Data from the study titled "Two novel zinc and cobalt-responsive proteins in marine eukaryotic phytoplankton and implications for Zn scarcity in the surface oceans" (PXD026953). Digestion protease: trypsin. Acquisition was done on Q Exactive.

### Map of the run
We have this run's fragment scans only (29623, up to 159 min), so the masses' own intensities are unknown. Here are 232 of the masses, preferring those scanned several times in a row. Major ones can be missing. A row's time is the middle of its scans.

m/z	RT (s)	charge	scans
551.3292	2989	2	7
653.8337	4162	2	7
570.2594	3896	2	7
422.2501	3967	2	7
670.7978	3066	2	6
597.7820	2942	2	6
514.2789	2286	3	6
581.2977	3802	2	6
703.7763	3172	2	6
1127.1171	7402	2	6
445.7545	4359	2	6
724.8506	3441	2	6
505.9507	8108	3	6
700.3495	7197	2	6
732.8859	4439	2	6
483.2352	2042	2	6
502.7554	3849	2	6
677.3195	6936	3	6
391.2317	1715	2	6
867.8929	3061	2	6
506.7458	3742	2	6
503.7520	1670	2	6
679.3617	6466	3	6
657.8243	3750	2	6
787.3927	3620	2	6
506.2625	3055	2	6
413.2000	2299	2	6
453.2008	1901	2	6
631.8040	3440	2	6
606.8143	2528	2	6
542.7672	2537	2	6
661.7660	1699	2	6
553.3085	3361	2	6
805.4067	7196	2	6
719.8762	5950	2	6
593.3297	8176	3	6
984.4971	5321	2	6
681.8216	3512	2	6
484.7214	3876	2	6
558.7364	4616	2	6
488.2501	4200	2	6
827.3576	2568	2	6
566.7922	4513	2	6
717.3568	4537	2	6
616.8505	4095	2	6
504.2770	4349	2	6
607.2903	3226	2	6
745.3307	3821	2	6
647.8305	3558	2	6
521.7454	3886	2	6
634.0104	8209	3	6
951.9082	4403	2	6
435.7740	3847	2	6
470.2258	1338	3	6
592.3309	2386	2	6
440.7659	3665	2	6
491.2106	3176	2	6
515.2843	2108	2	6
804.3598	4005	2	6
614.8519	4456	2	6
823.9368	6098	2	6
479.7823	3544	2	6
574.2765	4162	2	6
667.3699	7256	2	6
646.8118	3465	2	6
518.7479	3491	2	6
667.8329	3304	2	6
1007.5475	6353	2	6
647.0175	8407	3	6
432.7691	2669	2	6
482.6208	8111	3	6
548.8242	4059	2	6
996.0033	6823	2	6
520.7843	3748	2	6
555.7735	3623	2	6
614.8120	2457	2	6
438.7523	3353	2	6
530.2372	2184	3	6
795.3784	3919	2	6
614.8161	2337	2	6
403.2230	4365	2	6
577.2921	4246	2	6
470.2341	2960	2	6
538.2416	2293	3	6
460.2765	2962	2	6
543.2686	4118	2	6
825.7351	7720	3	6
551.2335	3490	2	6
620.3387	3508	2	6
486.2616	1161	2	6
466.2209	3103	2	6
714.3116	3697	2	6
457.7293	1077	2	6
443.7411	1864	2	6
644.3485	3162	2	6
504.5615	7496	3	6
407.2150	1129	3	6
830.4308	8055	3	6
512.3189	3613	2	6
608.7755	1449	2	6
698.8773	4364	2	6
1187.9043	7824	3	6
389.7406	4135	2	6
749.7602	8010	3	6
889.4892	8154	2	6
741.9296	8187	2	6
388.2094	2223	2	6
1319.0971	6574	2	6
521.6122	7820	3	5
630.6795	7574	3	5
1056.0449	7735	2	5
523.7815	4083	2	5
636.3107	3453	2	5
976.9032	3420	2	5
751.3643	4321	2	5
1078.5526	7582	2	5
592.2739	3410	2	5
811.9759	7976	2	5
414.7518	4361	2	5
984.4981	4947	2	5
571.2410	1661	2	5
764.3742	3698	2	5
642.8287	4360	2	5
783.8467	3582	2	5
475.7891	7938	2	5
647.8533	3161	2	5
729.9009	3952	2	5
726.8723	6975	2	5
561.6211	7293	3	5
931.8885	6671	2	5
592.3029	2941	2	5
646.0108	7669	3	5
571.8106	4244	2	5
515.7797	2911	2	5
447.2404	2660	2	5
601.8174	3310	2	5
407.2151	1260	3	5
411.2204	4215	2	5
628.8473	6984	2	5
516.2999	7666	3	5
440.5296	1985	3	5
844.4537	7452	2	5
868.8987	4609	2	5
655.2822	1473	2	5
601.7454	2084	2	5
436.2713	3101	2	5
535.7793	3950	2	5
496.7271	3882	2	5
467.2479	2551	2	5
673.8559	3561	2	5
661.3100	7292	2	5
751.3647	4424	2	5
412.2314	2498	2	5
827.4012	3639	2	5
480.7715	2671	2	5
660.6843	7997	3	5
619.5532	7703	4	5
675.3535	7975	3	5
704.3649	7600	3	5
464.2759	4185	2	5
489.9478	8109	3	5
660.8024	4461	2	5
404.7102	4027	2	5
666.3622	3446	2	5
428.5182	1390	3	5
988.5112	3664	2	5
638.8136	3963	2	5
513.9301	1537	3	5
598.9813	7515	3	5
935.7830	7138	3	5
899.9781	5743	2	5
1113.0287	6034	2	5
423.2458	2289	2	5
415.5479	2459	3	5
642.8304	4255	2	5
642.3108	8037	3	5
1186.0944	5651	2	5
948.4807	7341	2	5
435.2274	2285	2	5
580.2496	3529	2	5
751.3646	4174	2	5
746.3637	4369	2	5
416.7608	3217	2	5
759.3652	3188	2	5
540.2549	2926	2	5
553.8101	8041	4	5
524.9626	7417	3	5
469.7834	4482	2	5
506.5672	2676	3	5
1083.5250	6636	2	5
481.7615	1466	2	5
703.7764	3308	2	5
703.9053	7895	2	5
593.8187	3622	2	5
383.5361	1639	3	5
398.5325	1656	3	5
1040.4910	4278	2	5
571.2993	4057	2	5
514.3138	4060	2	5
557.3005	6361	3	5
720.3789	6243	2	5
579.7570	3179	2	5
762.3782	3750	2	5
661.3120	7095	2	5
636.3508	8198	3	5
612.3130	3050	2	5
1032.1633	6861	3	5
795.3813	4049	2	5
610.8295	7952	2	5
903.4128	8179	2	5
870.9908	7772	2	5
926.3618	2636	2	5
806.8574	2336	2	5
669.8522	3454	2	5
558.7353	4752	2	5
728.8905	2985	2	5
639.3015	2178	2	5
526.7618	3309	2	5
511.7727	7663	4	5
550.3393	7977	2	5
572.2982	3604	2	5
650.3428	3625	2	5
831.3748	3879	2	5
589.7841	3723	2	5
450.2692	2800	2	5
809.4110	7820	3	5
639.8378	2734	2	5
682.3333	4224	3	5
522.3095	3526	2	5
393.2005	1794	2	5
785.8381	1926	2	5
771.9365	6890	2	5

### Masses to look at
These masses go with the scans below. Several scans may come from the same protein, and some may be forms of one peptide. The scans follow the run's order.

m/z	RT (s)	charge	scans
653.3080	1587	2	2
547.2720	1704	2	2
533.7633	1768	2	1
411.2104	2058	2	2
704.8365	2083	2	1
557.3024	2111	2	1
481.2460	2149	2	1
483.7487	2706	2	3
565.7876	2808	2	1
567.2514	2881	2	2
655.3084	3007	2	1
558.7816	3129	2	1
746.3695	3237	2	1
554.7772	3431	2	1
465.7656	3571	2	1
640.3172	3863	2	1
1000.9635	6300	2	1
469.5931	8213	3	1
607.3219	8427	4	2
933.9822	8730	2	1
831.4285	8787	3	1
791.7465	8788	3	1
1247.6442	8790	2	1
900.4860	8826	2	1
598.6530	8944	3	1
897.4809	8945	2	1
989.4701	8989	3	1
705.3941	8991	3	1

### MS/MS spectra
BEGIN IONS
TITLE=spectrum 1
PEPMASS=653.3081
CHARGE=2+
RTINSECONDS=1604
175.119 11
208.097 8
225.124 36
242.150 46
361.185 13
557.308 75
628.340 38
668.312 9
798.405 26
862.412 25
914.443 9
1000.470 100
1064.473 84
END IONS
Fragment annotation: y_1 = 175.119, y_3 = 361.185, y_5 = 557.308, y_6 = 628.340, y_8 = 862.412, y_10 = 1064.473, b_2 = 242.150, y_10-CH4SO = 1000.470, b_2-NH3 = 225.124
Assignment: LQSDSM(+15.99)APVGER (high)
From: Oxoglutarate/malate translocator (THAPSDRAFT_26366, B8C9Q9, Thalassiosira pseudonana)

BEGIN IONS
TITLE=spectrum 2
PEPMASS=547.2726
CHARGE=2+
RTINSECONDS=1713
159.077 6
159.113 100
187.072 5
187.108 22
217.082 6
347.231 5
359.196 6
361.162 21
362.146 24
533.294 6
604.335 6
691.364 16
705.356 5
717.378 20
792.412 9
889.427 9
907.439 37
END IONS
Fragment annotation: y_3 = 347.231, y_5 = 533.294, y_6 = 604.335, y_7 = 691.364, y_8 = 792.412, y_9 = 907.439, b_2 = 187.108, y_9-H2O = 889.427, a_2 = 159.113, SA internal = 159.077, AD internal = 187.072, DT internal = 217.082
Assignment: SVDTSAADTVK (high)
From: Uncharacterized protein (THAPSDRAFT_24862, B8CCH2, Thalassiosira pseudonana)

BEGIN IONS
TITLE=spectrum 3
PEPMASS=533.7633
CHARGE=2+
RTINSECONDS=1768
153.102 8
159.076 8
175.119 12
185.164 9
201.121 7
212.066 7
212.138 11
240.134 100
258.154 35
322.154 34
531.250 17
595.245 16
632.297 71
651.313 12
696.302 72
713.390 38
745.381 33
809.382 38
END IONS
Fragment annotation: y_1 = 175.119, y_2 = 322.154, y_5 = 595.245, y_6 = 696.302, y_7 = 809.382, b_2 = 159.076, b_8 = 745.381, y_2-CH4SO = 258.154, y_5-CH4SO = 531.250, y_6-CH4SO = 632.297, b_3-H2O = 240.134, TV internal = 201.121
Assignment: GTVITSADM(+15.99)R (high)
From: Plastid lipid-associated protein/fibrillin conserved domain-containing protein (THAPSDRAFT_1219, B8BQA8, Thalassiosira pseudonana)

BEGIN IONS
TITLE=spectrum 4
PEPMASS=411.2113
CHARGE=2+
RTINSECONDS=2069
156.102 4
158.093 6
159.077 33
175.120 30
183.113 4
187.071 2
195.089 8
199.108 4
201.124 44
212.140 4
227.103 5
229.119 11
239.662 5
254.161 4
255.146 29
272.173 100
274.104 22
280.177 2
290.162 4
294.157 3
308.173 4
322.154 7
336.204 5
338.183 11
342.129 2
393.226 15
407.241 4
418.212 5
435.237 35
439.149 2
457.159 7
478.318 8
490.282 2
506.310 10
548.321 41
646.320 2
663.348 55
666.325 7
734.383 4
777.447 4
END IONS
Fragment annotation: y_1 = 175.120, y_2 = 272.173, y_3 = 435.237, y_4 = 548.321, y_5 = 663.348, y_6 = 734.383, b_2 = 159.077, b_3 = 274.104, y_1-NH3 = 158.093, y_2-H2O = 254.161, y_2-NH3 = 255.146, y_3-NH3 = 418.212, y_5-NH3 = 646.320, AD internal = 187.071, DI-CO internal = 201.124, DI internal = 229.119
Assignment: SADIYPR (high)
From: Photosystem II extrinsic protein V (psbV, A0T0N2, Thalassiosira pseudonana)

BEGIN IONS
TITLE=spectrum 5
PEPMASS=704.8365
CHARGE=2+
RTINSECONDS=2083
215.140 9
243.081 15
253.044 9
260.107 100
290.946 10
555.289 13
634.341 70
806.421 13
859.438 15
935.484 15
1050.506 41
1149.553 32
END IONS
Fragment annotation: y_6 = 634.341, y_8 = 806.421, y_9 = 935.484, y_10 = 1050.506, y_11 = 1149.553, b_2 = 260.107, b_2-NH3 = 243.081
Assignment: MQVDEATPTTTSK (fairly high)
From: C2H2-type domain-containing protein (THAPSDRAFT_23857, B8C7G1, Thalassiosira pseudonana)

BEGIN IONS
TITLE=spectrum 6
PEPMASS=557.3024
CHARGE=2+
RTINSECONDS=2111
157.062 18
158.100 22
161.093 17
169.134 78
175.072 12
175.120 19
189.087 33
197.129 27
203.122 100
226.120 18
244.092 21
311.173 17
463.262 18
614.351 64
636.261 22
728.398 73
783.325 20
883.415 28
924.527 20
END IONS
Fragment annotation: y_5 = 614.351, y_6 = 728.398, y_8 = 924.527, b_2 = 189.087, a_2 = 161.093, PVN internal = 311.173
Assignment: STPVNPQLEK as its M+1 isotope (medium)
From: Bifunctional fatty acid oxidation enzyme (FAO1, B8BVD7, Thalassiosira pseudonana), if the peptide is right

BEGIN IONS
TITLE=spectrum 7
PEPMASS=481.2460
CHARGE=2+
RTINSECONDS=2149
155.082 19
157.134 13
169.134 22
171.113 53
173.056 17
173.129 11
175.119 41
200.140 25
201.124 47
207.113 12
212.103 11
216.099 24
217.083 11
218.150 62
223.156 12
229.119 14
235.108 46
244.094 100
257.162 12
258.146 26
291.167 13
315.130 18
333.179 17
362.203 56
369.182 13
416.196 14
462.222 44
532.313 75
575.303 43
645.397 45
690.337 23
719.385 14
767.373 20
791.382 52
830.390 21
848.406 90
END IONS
Fragment annotation: y_2 = 218.150, y_3 = 333.179, y_4 = 462.222, y_5 = 575.303, y_6 = 690.337, y_7 = 791.382, y_8 = 848.406, b_2 = 171.113, y_2-H2O = 200.140, y_2-NH3 = 201.124, y_8-H2O = 830.390, y_8-NH3^2 = 416.196, b_4-H2O = 369.182, TD internal = 217.083, DI internal = 229.119
Assignment: IGTDIEDAK (high)
From: Probable farnesyl pyrophosphate synthetase (FPS1, B8CD36, Thalassiosira pseudonana)

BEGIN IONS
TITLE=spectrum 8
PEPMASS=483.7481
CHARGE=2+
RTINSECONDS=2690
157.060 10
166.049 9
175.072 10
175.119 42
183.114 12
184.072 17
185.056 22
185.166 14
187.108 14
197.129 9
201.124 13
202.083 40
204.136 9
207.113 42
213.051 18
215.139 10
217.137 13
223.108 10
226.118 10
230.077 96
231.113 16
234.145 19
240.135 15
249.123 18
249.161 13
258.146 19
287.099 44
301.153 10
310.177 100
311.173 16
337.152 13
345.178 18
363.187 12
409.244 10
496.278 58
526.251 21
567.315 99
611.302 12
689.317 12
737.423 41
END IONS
Fragment annotation: y_2 = 310.177, y_3 = 409.244, y_4 = 496.278, y_5 = 567.315, y_7 = 737.423, b_2 = 230.077, b_3 = 287.099, b_2-NH3 = 213.051, a_2 = 202.083, SV internal = 187.108, ASV-H2O internal = 240.135, ASV internal = 258.146
Assignment: NDGIASVYK (high)
From: Oxoglutarate/malate translocator (THAPSDRAFT_26366, B8C9Q9, Thalassiosira pseudonana)

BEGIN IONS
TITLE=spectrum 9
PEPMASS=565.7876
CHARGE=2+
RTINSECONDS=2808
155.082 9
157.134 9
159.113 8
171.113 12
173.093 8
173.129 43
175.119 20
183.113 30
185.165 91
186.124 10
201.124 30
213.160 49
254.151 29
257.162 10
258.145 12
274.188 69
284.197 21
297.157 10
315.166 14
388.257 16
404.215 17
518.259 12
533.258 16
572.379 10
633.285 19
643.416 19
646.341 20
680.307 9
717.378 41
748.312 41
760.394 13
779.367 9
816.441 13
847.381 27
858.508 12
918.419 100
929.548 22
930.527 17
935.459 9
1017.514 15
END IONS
Fragment annotation: y_1 = 175.119, y_2 = 274.188, y_4 = 518.259, y_5 = 633.285, y_6 = 748.312, y_7 = 847.381, y_8 = 918.419, b_2 = 213.160, b_3 = 284.197, y_2-NH3 = 257.162, a_2 = 185.165, VA internal = 171.113
Assignment: LVAVDDEDVR (high)
From: PDZ domain-containing protein (THAPSDRAFT_25141, B8LCL8, Thalassiosira pseudonana)
Probably co-isolated: VTASQAALLQK (2+, m/z 565.33): b_2 = 201.124, y_3 = 388.257, y_5 = 572.379, y_6 = 643.416, y_8 = 858.508, y_9 = 929.548

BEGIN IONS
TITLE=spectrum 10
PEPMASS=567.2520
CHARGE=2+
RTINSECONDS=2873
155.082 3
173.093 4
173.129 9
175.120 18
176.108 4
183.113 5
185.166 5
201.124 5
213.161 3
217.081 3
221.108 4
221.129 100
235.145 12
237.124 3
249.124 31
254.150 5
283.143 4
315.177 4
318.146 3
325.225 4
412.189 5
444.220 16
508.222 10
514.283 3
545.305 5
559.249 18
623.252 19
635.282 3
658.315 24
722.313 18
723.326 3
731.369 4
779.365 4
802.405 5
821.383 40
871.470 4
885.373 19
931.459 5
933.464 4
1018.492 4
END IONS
Fragment annotation: y_1 = 175.120, y_4 = 508.222, y_5 = 623.252, y_6 = 722.313, y_7 = 885.373, b_2 = 249.124, b_3 = 412.189, y_3-CH4SO = 315.177, y_4-CH4SO = 444.220, y_5-CH4SO = 559.249, y_6-CH4SO = 658.315, y_7-CH4SO = 821.383, a_2 = 221.129
Assignment: TFYVDEGM(+15.99)R (high)
From: Plastid lipid-associated protein/fibrillin conserved domain-containing protein (THAPSDRAFT_1219, B8BQA8, Thalassiosira pseudonana)

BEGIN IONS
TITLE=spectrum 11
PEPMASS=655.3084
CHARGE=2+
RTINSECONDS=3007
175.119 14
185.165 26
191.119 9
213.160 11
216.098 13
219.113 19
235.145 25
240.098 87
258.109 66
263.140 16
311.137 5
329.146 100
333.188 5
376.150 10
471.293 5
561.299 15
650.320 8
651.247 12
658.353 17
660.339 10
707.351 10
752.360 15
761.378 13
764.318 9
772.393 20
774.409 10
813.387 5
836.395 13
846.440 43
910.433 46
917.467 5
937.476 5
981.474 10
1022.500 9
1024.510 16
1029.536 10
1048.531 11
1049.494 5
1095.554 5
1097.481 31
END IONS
Fragment annotation: y_5 = 650.320, y_6 = 813.387, y_7 = 910.433, y_8 = 981.474, b_2 = 258.109, b_3 = 329.146, y_4-CH4SO = 471.293, y_7-CH4SO = 846.440, b_2-H2O = 240.098, b_3-H2O = 311.137, PYD internal = 376.150, PYDM(+15.99)Q internal = 651.247
Assignment: (+42.01)-SQAAPYDM(+15.99)QIK (high)
From: Rab-type small G protein (TpSec4b, B8BY77, Thalassiosira pseudonana)

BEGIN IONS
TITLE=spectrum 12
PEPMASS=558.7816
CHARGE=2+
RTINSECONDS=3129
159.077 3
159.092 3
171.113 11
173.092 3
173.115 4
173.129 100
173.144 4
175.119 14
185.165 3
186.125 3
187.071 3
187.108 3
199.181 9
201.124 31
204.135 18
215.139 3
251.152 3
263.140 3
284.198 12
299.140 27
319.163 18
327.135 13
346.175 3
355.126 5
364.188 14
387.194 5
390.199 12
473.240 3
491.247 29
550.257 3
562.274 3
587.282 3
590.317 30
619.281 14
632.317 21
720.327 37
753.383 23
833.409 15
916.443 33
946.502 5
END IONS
Fragment annotation: y_2 = 204.135, y_3 = 319.163, y_4 = 390.199, y_5 = 491.247, y_6 = 590.317, y_7 = 753.383, y_8 = 916.443, b_2 = 201.124, b_3 = 364.188, y_2-H2O = 186.125, y_2-NH3 = 187.108, y_5-H2O = 473.240, b_3-H2O = 346.175, a_2 = 173.129, AD-CO internal = 159.077, TA internal = 173.092, AD internal = 187.071, YV internal = 263.140, YY-CO internal = 299.140, YY internal = 327.135
Assignment: SIYYVTADGK (high)
From: Heat shock protein (THAPSDRAFT_268500, B8BY36, Thalassiosira pseudonana)

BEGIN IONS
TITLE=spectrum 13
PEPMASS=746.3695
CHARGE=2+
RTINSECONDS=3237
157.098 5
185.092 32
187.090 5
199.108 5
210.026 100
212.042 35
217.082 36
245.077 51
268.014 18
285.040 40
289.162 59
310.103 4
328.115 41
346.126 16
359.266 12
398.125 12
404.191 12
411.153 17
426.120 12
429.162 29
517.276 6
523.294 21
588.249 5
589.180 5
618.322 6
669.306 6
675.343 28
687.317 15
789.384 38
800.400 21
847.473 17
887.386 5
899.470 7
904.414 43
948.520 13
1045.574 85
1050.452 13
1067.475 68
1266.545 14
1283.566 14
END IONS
Fragment annotation: y_3 = 359.266, y_8 = 847.473, y_9 = 948.520, y_10 = 1045.574, y_10^2 = 523.294, b_2 = 245.077, b_3 = 346.126, b_3-H2O = 328.115, b_4-H2O = 429.162, a_2 = 217.082, PTGTC(+57.02)A internal = 588.249
Assignment: DETTPTGTC(+57.02)AVLVK (fairly high)
From: Adenosine kinase (AK2, B8C871, Thalassiosira pseudonana)

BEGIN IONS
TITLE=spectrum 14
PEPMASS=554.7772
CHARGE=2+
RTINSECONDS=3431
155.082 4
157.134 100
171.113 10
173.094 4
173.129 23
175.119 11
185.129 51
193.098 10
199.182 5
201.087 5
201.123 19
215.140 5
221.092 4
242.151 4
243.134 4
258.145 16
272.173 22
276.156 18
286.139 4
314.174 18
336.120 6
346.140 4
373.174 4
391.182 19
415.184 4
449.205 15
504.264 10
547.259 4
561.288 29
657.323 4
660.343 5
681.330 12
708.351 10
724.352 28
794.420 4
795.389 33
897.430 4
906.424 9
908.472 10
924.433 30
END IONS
Fragment annotation: y_2 = 276.156, y_3 = 391.182, y_4 = 504.264, y_5 = 561.288, y_6 = 724.352, y_7 = 795.389, y_8 = 924.433, b_2 = 185.129, b_3 = 314.174, y_2-H2O = 258.145, y_3-H2O = 373.174, y_8-H2O = 906.424, a_2 = 157.134, GL internal = 171.113, EA-CO internal = 173.094, YG-CO internal = 193.098, EA internal = 201.087, LE-CO internal = 215.140, YG internal = 221.092, LE internal = 243.134, GLD internal = 286.139, GLDE internal = 415.184, YGLD internal = 449.205
Assignment: ALEAYGLDEK (high)
From: Serine hydroxymethyltransferase (THAPSDRAFT_26031, B8CCS6, Thalassiosira pseudonana)

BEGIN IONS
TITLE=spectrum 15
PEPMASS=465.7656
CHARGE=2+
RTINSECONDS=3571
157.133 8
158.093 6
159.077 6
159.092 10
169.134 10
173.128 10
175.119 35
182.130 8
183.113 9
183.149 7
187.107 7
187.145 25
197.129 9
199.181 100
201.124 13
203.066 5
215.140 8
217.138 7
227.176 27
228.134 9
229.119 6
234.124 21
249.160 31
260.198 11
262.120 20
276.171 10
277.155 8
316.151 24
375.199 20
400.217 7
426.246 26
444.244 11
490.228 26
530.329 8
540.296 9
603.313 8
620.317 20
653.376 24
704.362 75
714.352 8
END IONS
Fragment annotation: y_1 = 175.119, y_3 = 375.199, y_4 = 490.228, y_5 = 603.313, y_6 = 704.362, b_2 = 227.176, y_1-NH3 = 158.093, y_7-H2O^2 = 400.217, a_2 = 199.181, LT-CO internal = 187.145, LT-H2O internal = 197.129, LD-CO internal = 201.124, LT internal = 215.140, LD internal = 229.119
Assignment: LLTLDAER (fairly high)

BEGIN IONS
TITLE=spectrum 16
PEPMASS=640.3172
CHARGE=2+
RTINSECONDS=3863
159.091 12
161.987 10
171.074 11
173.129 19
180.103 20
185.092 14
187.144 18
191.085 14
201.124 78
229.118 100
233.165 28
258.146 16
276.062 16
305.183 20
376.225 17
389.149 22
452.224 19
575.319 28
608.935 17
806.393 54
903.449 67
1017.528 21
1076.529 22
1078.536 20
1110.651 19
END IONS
Fragment annotation: y_3 = 305.183, y_8 = 806.393, y_9 = 903.449, y_9^2 = 452.224, b_2 = 229.118, a_2 = 201.124, PS internal = 185.092
Assignment: VEFPSDGELSAK as its M+1 isotope (medium)
From: DnaJ protein (THAPSDRAFT_37083, B8CBU9, Thalassiosira pseudonana), if the peptide is right

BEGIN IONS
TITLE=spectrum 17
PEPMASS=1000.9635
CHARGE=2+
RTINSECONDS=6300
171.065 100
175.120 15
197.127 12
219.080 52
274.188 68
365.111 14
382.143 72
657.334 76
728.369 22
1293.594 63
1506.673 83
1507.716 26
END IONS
Fragment annotation: y_1 = 175.120, y_2 = 274.188, y_7 = 657.334, y_8 = 728.369, y_12 = 1293.594, b_2 = 219.080, b_3 = 382.143
Assignment: AM(+15.99)YIGGVYDTWAPGGGDVR (low); or AM(+15.99)YLGGVYDTWAPGGGDVR (low)
The I/L forms fit the peaks equally well.
From: Photosystem II CP43 reaction center protein (psbC, A0T0T1, Thalassiosira pseudonana)

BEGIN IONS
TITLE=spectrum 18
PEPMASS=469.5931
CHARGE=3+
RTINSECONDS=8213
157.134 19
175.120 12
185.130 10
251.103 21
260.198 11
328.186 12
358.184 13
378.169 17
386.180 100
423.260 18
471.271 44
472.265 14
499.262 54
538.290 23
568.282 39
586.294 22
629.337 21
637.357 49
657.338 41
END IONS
Fragment annotation: y_2 = 260.198, y_3 = 423.260, y_4 = 538.290, y_5 = 637.357, b_3 = 386.180, b_4 = 499.262, b_5 = 586.294, b_6 = 657.338, b_5-H2O = 568.282, a_3 = 358.184, a_4 = 471.271, a_6 = 629.337, AL-CO internal = 157.134, AL internal = 185.130, LVD internal = 328.186, VDY internal = 378.169
Assignment: RDNISALVDYLK (high)
From: Photosystem II extrinsic protein V (psbV, A0T0N2, Thalassiosira pseudonana)

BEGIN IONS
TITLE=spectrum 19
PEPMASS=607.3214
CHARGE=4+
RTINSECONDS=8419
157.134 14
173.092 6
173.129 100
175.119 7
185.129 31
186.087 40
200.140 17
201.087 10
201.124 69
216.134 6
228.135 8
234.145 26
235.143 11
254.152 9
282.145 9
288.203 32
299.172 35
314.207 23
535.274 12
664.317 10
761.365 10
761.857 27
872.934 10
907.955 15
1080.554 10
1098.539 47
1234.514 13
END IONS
Fragment annotation: y_2 = 234.145, y_5 = 535.274, y_6 = 664.317, y_10 = 1098.539, y_17^2 = 907.955, b_2 = 201.124, b_3 = 314.207, y_2-H2O = 216.134, y_3-H2O^2 = 173.092, a_2 = 173.129, IA-CO internal = 157.134, IA internal = 185.129, AN internal = 186.087, NL-CO internal = 200.140, AE internal = 201.087, NL internal = 228.135, IAN internal = 299.172
Assignment: SLIANLAAANNFKPSHLETAESK (fairly high)
From: Adenosine kinase (AK2, B8C871, Thalassiosira pseudonana)

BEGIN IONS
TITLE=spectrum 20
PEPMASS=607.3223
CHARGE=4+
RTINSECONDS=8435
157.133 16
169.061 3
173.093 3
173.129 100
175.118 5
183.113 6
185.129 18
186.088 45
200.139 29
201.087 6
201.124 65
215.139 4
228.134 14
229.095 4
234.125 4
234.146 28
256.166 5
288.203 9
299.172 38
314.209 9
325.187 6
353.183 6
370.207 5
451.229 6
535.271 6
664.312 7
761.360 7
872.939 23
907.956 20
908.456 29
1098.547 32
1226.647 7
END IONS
Same precursor as scan 19 and at about the same time. The peaks in common include that scan's b_2, b_3, y_2, y_5, y_6, y_10 and y_17^2.
Fragment annotation: y_2 = 234.146, y_5 = 535.271, y_6 = 664.312, y_10 = 1098.547, y_11 = 1226.647, y_17^2 = 907.956, b_2 = 201.124, b_3 = 314.209, y_3-H2O^2 = 173.093, b_2-H2O = 183.113, a_2 = 173.129, IA-CO internal = 157.133, IA internal = 185.129, AN internal = 186.088, NL-CO internal = 200.139, AE internal = 201.087, NL internal = 228.134, NN internal = 229.095, LAA internal = 256.166, IAN internal = 299.172, ANLA internal = 370.207, y_17^2 13C = 908.456
Assignment: SLIANLAAANNFKPSHLETAESK (fairly high)
From: Adenosine kinase (AK2, B8C871, Thalassiosira pseudonana)

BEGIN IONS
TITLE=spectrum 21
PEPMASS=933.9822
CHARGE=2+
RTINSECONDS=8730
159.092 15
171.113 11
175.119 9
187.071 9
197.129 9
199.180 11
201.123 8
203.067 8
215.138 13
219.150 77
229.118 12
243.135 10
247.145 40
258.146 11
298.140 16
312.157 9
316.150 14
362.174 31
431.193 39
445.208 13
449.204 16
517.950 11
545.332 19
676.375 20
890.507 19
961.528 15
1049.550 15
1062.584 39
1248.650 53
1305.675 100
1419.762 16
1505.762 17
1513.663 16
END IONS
Fragment annotation: y_5 = 545.332, y_6 = 676.375, y_8 = 890.507, y_9 = 961.528, y_10 = 1062.584, y_12 = 1248.650, y_13 = 1305.675, y_15 = 1505.762, b_2 = 247.145, b_3 = 362.174, b_4 = 449.204, b_4-H2O = 431.193, a_2 = 219.150, LG internal = 171.113, GE internal = 187.071, TI-H2O internal = 197.129, SL internal = 201.123, DS internal = 203.067, TI internal = 215.138, DL internal = 229.118, SLG internal = 258.146, DSL-H2O internal = 298.140, DSL internal = 316.150
Assignment: FVDSLGGETATIMGDLLK (high)
From: V-type proton ATPase subunit (VAT3, B8CC80, Thalassiosira pseudonana)

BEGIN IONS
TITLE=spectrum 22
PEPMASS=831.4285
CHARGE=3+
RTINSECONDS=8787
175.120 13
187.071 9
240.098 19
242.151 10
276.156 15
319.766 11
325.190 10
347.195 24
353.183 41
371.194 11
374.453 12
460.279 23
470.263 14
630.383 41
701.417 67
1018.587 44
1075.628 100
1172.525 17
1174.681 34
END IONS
Fragment annotation: y_2 = 276.156, y_3 = 347.195, y_4 = 460.279, y_6 = 630.383, y_7 = 701.417, y_10 = 1018.587, y_11 = 1075.628, y_12 = 1174.681, b_3 = 371.194, b_4 = 470.263, b_2-H2O = 240.098, b_3-H2O = 353.183, DA internal = 187.071, QL internal = 242.151
Assignment: EQLVDTNGAGDAFVGGFLAGLLAEK (fairly high)
From: Adenosine kinase (AK2, B8C871, Thalassiosira pseudonana)

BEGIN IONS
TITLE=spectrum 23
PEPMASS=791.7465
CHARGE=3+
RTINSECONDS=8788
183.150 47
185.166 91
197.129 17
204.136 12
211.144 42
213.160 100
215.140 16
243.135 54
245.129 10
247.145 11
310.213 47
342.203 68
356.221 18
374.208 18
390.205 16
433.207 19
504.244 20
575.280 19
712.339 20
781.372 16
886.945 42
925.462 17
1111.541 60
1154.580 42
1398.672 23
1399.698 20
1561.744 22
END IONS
Fragment annotation: y_2 = 204.136, y_5 = 433.207, y_6 = 504.244, y_7 = 575.280, y_8 = 712.339, y_10 = 925.462, y_11 = 1111.541, y_14 = 1398.672, y_15 = 1561.744, y_15^2 = 781.372, b_2 = 213.160, b_3 = 342.203, a_2 = 185.166, PL-CO internal = 183.150, PL internal = 211.144, LE-CO internal = 215.140, LE internal = 243.135, FP internal = 245.129, LEL internal = 356.221, PLY internal = 374.208, ELF internal = 390.205
Assignment: VLELFPLYSSIWNVHAAGGDGK (high)
From: V-type proton ATPase subunit (VAT3, B8CC80, Thalassiosira pseudonana)

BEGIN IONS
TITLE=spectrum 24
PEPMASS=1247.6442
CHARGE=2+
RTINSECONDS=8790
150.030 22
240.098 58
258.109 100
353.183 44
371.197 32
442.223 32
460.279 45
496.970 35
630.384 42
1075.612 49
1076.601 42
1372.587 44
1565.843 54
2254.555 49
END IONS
Fragment annotation: y_4 = 460.279, y_6 = 630.384, y_11 = 1075.612, b_2 = 258.109, b_3 = 371.197, b_2-H2O = 240.098, b_3-H2O = 353.183
Assignment: EQLVDTNGAGDAFVGGFLAGLLAEK as its M+2 isotope (low); or EQLVDTN(+0.98)GAGDAFVGGFLAGLLAEK as its M+1 isotope (very low)
The 1 Da shift has two readings: isotope or deamidation.
From: Adenosine kinase (AK2, B8C871, Thalassiosira pseudonana), if the peptide is right

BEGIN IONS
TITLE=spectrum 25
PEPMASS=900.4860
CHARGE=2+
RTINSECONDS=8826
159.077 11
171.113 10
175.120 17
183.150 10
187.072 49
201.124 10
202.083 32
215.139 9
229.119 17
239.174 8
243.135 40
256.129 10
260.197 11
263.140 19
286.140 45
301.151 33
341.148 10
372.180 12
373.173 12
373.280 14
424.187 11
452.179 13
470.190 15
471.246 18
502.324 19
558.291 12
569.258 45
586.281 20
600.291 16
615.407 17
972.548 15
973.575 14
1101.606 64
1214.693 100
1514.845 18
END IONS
Fragment annotation: y_2 = 260.197, y_3 = 373.280, y_4 = 502.324, y_5 = 615.407, y_9 = 1101.606, y_10 = 1214.693, y_13 = 1514.845, b_2 = 187.072, b_3 = 286.140, b_4 = 373.173, b_6 = 586.281, b_5-NH3 = 470.190, b_6-NH3 = 569.258, a_2 = 159.077, a_6 = 558.291, EV-CO internal = 201.124, SN internal = 202.083, LE-CO internal = 215.139, EV internal = 229.119, LE internal = 243.135, VSN internal = 301.151, LEE internal = 372.180, VLEE internal = 471.246
Assignment: GEVSNVLEEVEIEIIK (high)
From: V-type proton ATPase subunit (VAT3, B8CC80, Thalassiosira pseudonana)

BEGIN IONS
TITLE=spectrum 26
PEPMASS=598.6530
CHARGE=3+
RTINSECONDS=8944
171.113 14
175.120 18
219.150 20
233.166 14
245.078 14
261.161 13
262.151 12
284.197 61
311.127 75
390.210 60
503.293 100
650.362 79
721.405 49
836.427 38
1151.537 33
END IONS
Fragment annotation: y_1 = 175.120, y_2 = 262.151, y_3 = 390.210, y_4 = 503.293, y_5 = 650.362, y_6 = 721.405, y_7 = 836.427, y_10 = 1151.537, b_2 = 171.113, b_3 = 284.197, LF-CO internal = 233.166, DE internal = 245.078, LF internal = 261.161
Assignment: GLLLFVDEADAFLQSR (high)
From: AAA+ ATPase domain-containing protein (THAPSDRAFT_21258, B8BU90, Thalassiosira pseudonana)

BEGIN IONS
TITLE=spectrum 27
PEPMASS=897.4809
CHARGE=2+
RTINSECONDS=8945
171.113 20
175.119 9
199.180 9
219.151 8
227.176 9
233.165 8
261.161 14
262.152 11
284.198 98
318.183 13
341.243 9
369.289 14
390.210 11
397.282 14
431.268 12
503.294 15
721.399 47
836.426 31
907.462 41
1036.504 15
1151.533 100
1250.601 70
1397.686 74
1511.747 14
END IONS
The same neutral mass as scan 26, in a different charge state and at about the same time. Recurring here: scan 26's b_3, y_1, y_2, y_3, y_4, y_6, y_7 and y_10.
Fragment annotation: y_1 = 175.119, y_2 = 262.152, y_3 = 390.210, y_4 = 503.294, y_6 = 721.399, y_7 = 836.426, y_8 = 907.462, y_9 = 1036.504, y_10 = 1151.533, y_11 = 1250.601, b_2 = 171.113, b_3 = 284.198, b_4 = 397.282, a_4 = 369.289, LL-CO internal = 199.180, LL internal = 227.176, LF-CO internal = 233.165, LF internal = 261.161
Assignment: GLLLFVDEADAFLQSR (high)
From: AAA+ ATPase domain-containing protein (THAPSDRAFT_21258, B8BU90, Thalassiosira pseudonana)

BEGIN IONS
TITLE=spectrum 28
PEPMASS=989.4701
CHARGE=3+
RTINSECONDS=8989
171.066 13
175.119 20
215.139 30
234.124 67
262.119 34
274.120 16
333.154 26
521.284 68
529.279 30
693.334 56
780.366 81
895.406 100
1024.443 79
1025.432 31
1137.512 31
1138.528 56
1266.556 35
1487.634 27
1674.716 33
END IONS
Fragment annotation: y_1 = 175.119, y_4 = 521.284, y_6 = 693.334, y_7 = 780.366, y_8 = 895.406, y_9 = 1024.443, y_10 = 1137.512, y_11 = 1266.556, y_15 = 1674.716, b_2 = 262.119, b_3 = 333.154, b_5-H2O = 529.279, a_2 = 234.124, TL internal = 215.139
Assignment: NFATLIYDVAALTSGYEIEDSGDFAQR (fairly high)
From: Heat shock protein (THAPSDRAFT_268500, B8BY36, Thalassiosira pseudonana)

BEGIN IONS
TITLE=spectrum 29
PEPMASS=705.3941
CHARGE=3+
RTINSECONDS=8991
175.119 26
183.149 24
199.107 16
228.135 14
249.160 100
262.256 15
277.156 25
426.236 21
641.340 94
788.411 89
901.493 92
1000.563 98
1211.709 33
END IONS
Fragment annotation: y_1 = 175.119, y_5 = 641.340, y_6 = 788.411, y_7 = 901.493, y_8 = 1000.563, b_2 = 277.156, a_2 = 249.160, TP internal = 199.107, LN internal = 228.135, PTLN internal = 426.236
Assignment: YITTPTLNPIVIFGYVFR (fairly high)
From: Photosystem II CP43 reaction center protein (psbC, A0T0T1, Thalassiosira pseudonana)

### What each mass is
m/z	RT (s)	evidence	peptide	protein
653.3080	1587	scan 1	LQSDSM(+15.99)APVGER	Oxoglutarate/malate translocator (B8C9Q9)
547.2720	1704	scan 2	SVDTSAADTVK	Uncharacterized protein (B8CCH2)
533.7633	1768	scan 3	GTVITSADM(+15.99)R	Plastid lipid-associated protein/fibrillin conserved domain-containing protein (B8BQA8)
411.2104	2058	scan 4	SADIYPR	psbV
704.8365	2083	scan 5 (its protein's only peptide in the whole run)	MQVDEATPTTTSK	C2H2-type domain-containing protein (B8C7G1) (rests on one peptide)
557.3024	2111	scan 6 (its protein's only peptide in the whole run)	STPVNPQLEK as its M+1 isotope (uncertain)	FAO1, if the peptide is right (rests on one peptide)
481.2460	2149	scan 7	IGTDIEDAK	FPS1
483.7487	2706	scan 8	NDGIASVYK	Oxoglutarate/malate translocator (B8C9Q9)
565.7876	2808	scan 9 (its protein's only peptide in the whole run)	LVAVDDEDVR	PDZ domain-containing protein (B8LCL8) (rests on one peptide)
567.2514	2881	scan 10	TFYVDEGM(+15.99)R	Plastid lipid-associated protein/fibrillin conserved domain-containing protein (B8BQA8)
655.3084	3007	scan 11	(+42.01)-SQAAPYDM(+15.99)QIK	TpSec4b
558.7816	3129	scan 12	SIYYVTADGK	Heat shock protein (B8BY36)
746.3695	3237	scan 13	DETTPTGTC(+57.02)AVLVK	AK2
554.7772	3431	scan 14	ALEAYGLDEK	Serine hydroxymethyltransferase (B8CCS6)
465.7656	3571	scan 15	LLTLDAER	-
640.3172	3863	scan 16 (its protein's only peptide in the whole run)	VEFPSDGELSAK as its M+1 isotope (uncertain)	DnaJ protein (B8CBU9), if the peptide is right (rests on one peptide)
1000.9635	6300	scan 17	AM(+15.99)YIGGVYDTWAPGGGDVR (I or L uncertain)	psbC
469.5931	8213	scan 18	RDNISALVDYLK	psbV
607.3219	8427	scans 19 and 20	SLIANLAAANNFKPSHLETAESK	AK2
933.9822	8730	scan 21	FVDSLGGETATIMGDLLK	VAT3
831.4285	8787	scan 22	EQLVDTNGAGDAFVGGFLAGLLAEK	AK2
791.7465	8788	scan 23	VLELFPLYSSIWNVHAAGGDGK	VAT3
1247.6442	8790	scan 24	EQLVDTNGAGDAFVGGFLAGLLAEK as its M+2 isotope (uncertain)	AK2, if the peptide is right
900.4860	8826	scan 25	GEVSNVLEEVEIEIIK	VAT3
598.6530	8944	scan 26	GLLLFVDEADAFLQSR	AAA+ ATPase domain-containing protein (B8BU90)
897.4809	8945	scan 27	GLLLFVDEADAFLQSR	AAA+ ATPase domain-containing protein (B8BU90)
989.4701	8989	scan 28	NFATLIYDVAALTSGYEIEDSGDFAQR	Heat shock protein (B8BY36)
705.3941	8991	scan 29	YITTPTLNPIVIFGYVFR	psbC

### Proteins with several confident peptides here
- Scans 1 and 8: 2 peptides of Oxoglutarate/malate translocator (THAPSDRAFT_26366, B8C9Q9, Thalassiosira pseudonana). These scans cover residues 63-71 and 137-148 of its 311 residues.
- Scans 3 and 10: 2 peptides of Plastid lipid-associated protein/fibrillin conserved domain-containing protein (THAPSDRAFT_1219, B8BQA8, Thalassiosira pseudonana). These scans cover residues 216-225 and 280-288 of its 303 residues.
- Scans 4 and 18: 2 peptides of Photosystem II extrinsic protein V (psbV, A0T0N2, Thalassiosira pseudonana). These scans cover residues 92-103 and 123-129 of its 163 residues.
- Scans 12 and 28: 2 peptides of Heat shock protein (THAPSDRAFT_268500, B8BY36, Thalassiosira pseudonana). These scans cover residues 520-529 and 697-723 of its 770 residues.
- Scans 13, 19, 20 and 22: 3 peptides of Adenosine kinase (AK2, B8C871, Thalassiosira pseudonana). These scans cover residues 108-121, 126-148 and 281-305 of its 337 residues. Scan 24 may belong here too.
- Scans 17 and 29: 2 peptides of Photosystem II CP43 reaction center protein (psbC, A0T0T1, Thalassiosira pseudonana). These scans cover residues 177-213 of its 471 residues.
- Scans 21, 23 and 25: 3 peptides of V-type proton ATPase subunit (VAT3, B8CC80, Thalassiosira pseudonana). These scans cover residues 180-195, 209-226 and 285-306 of its 383 residues.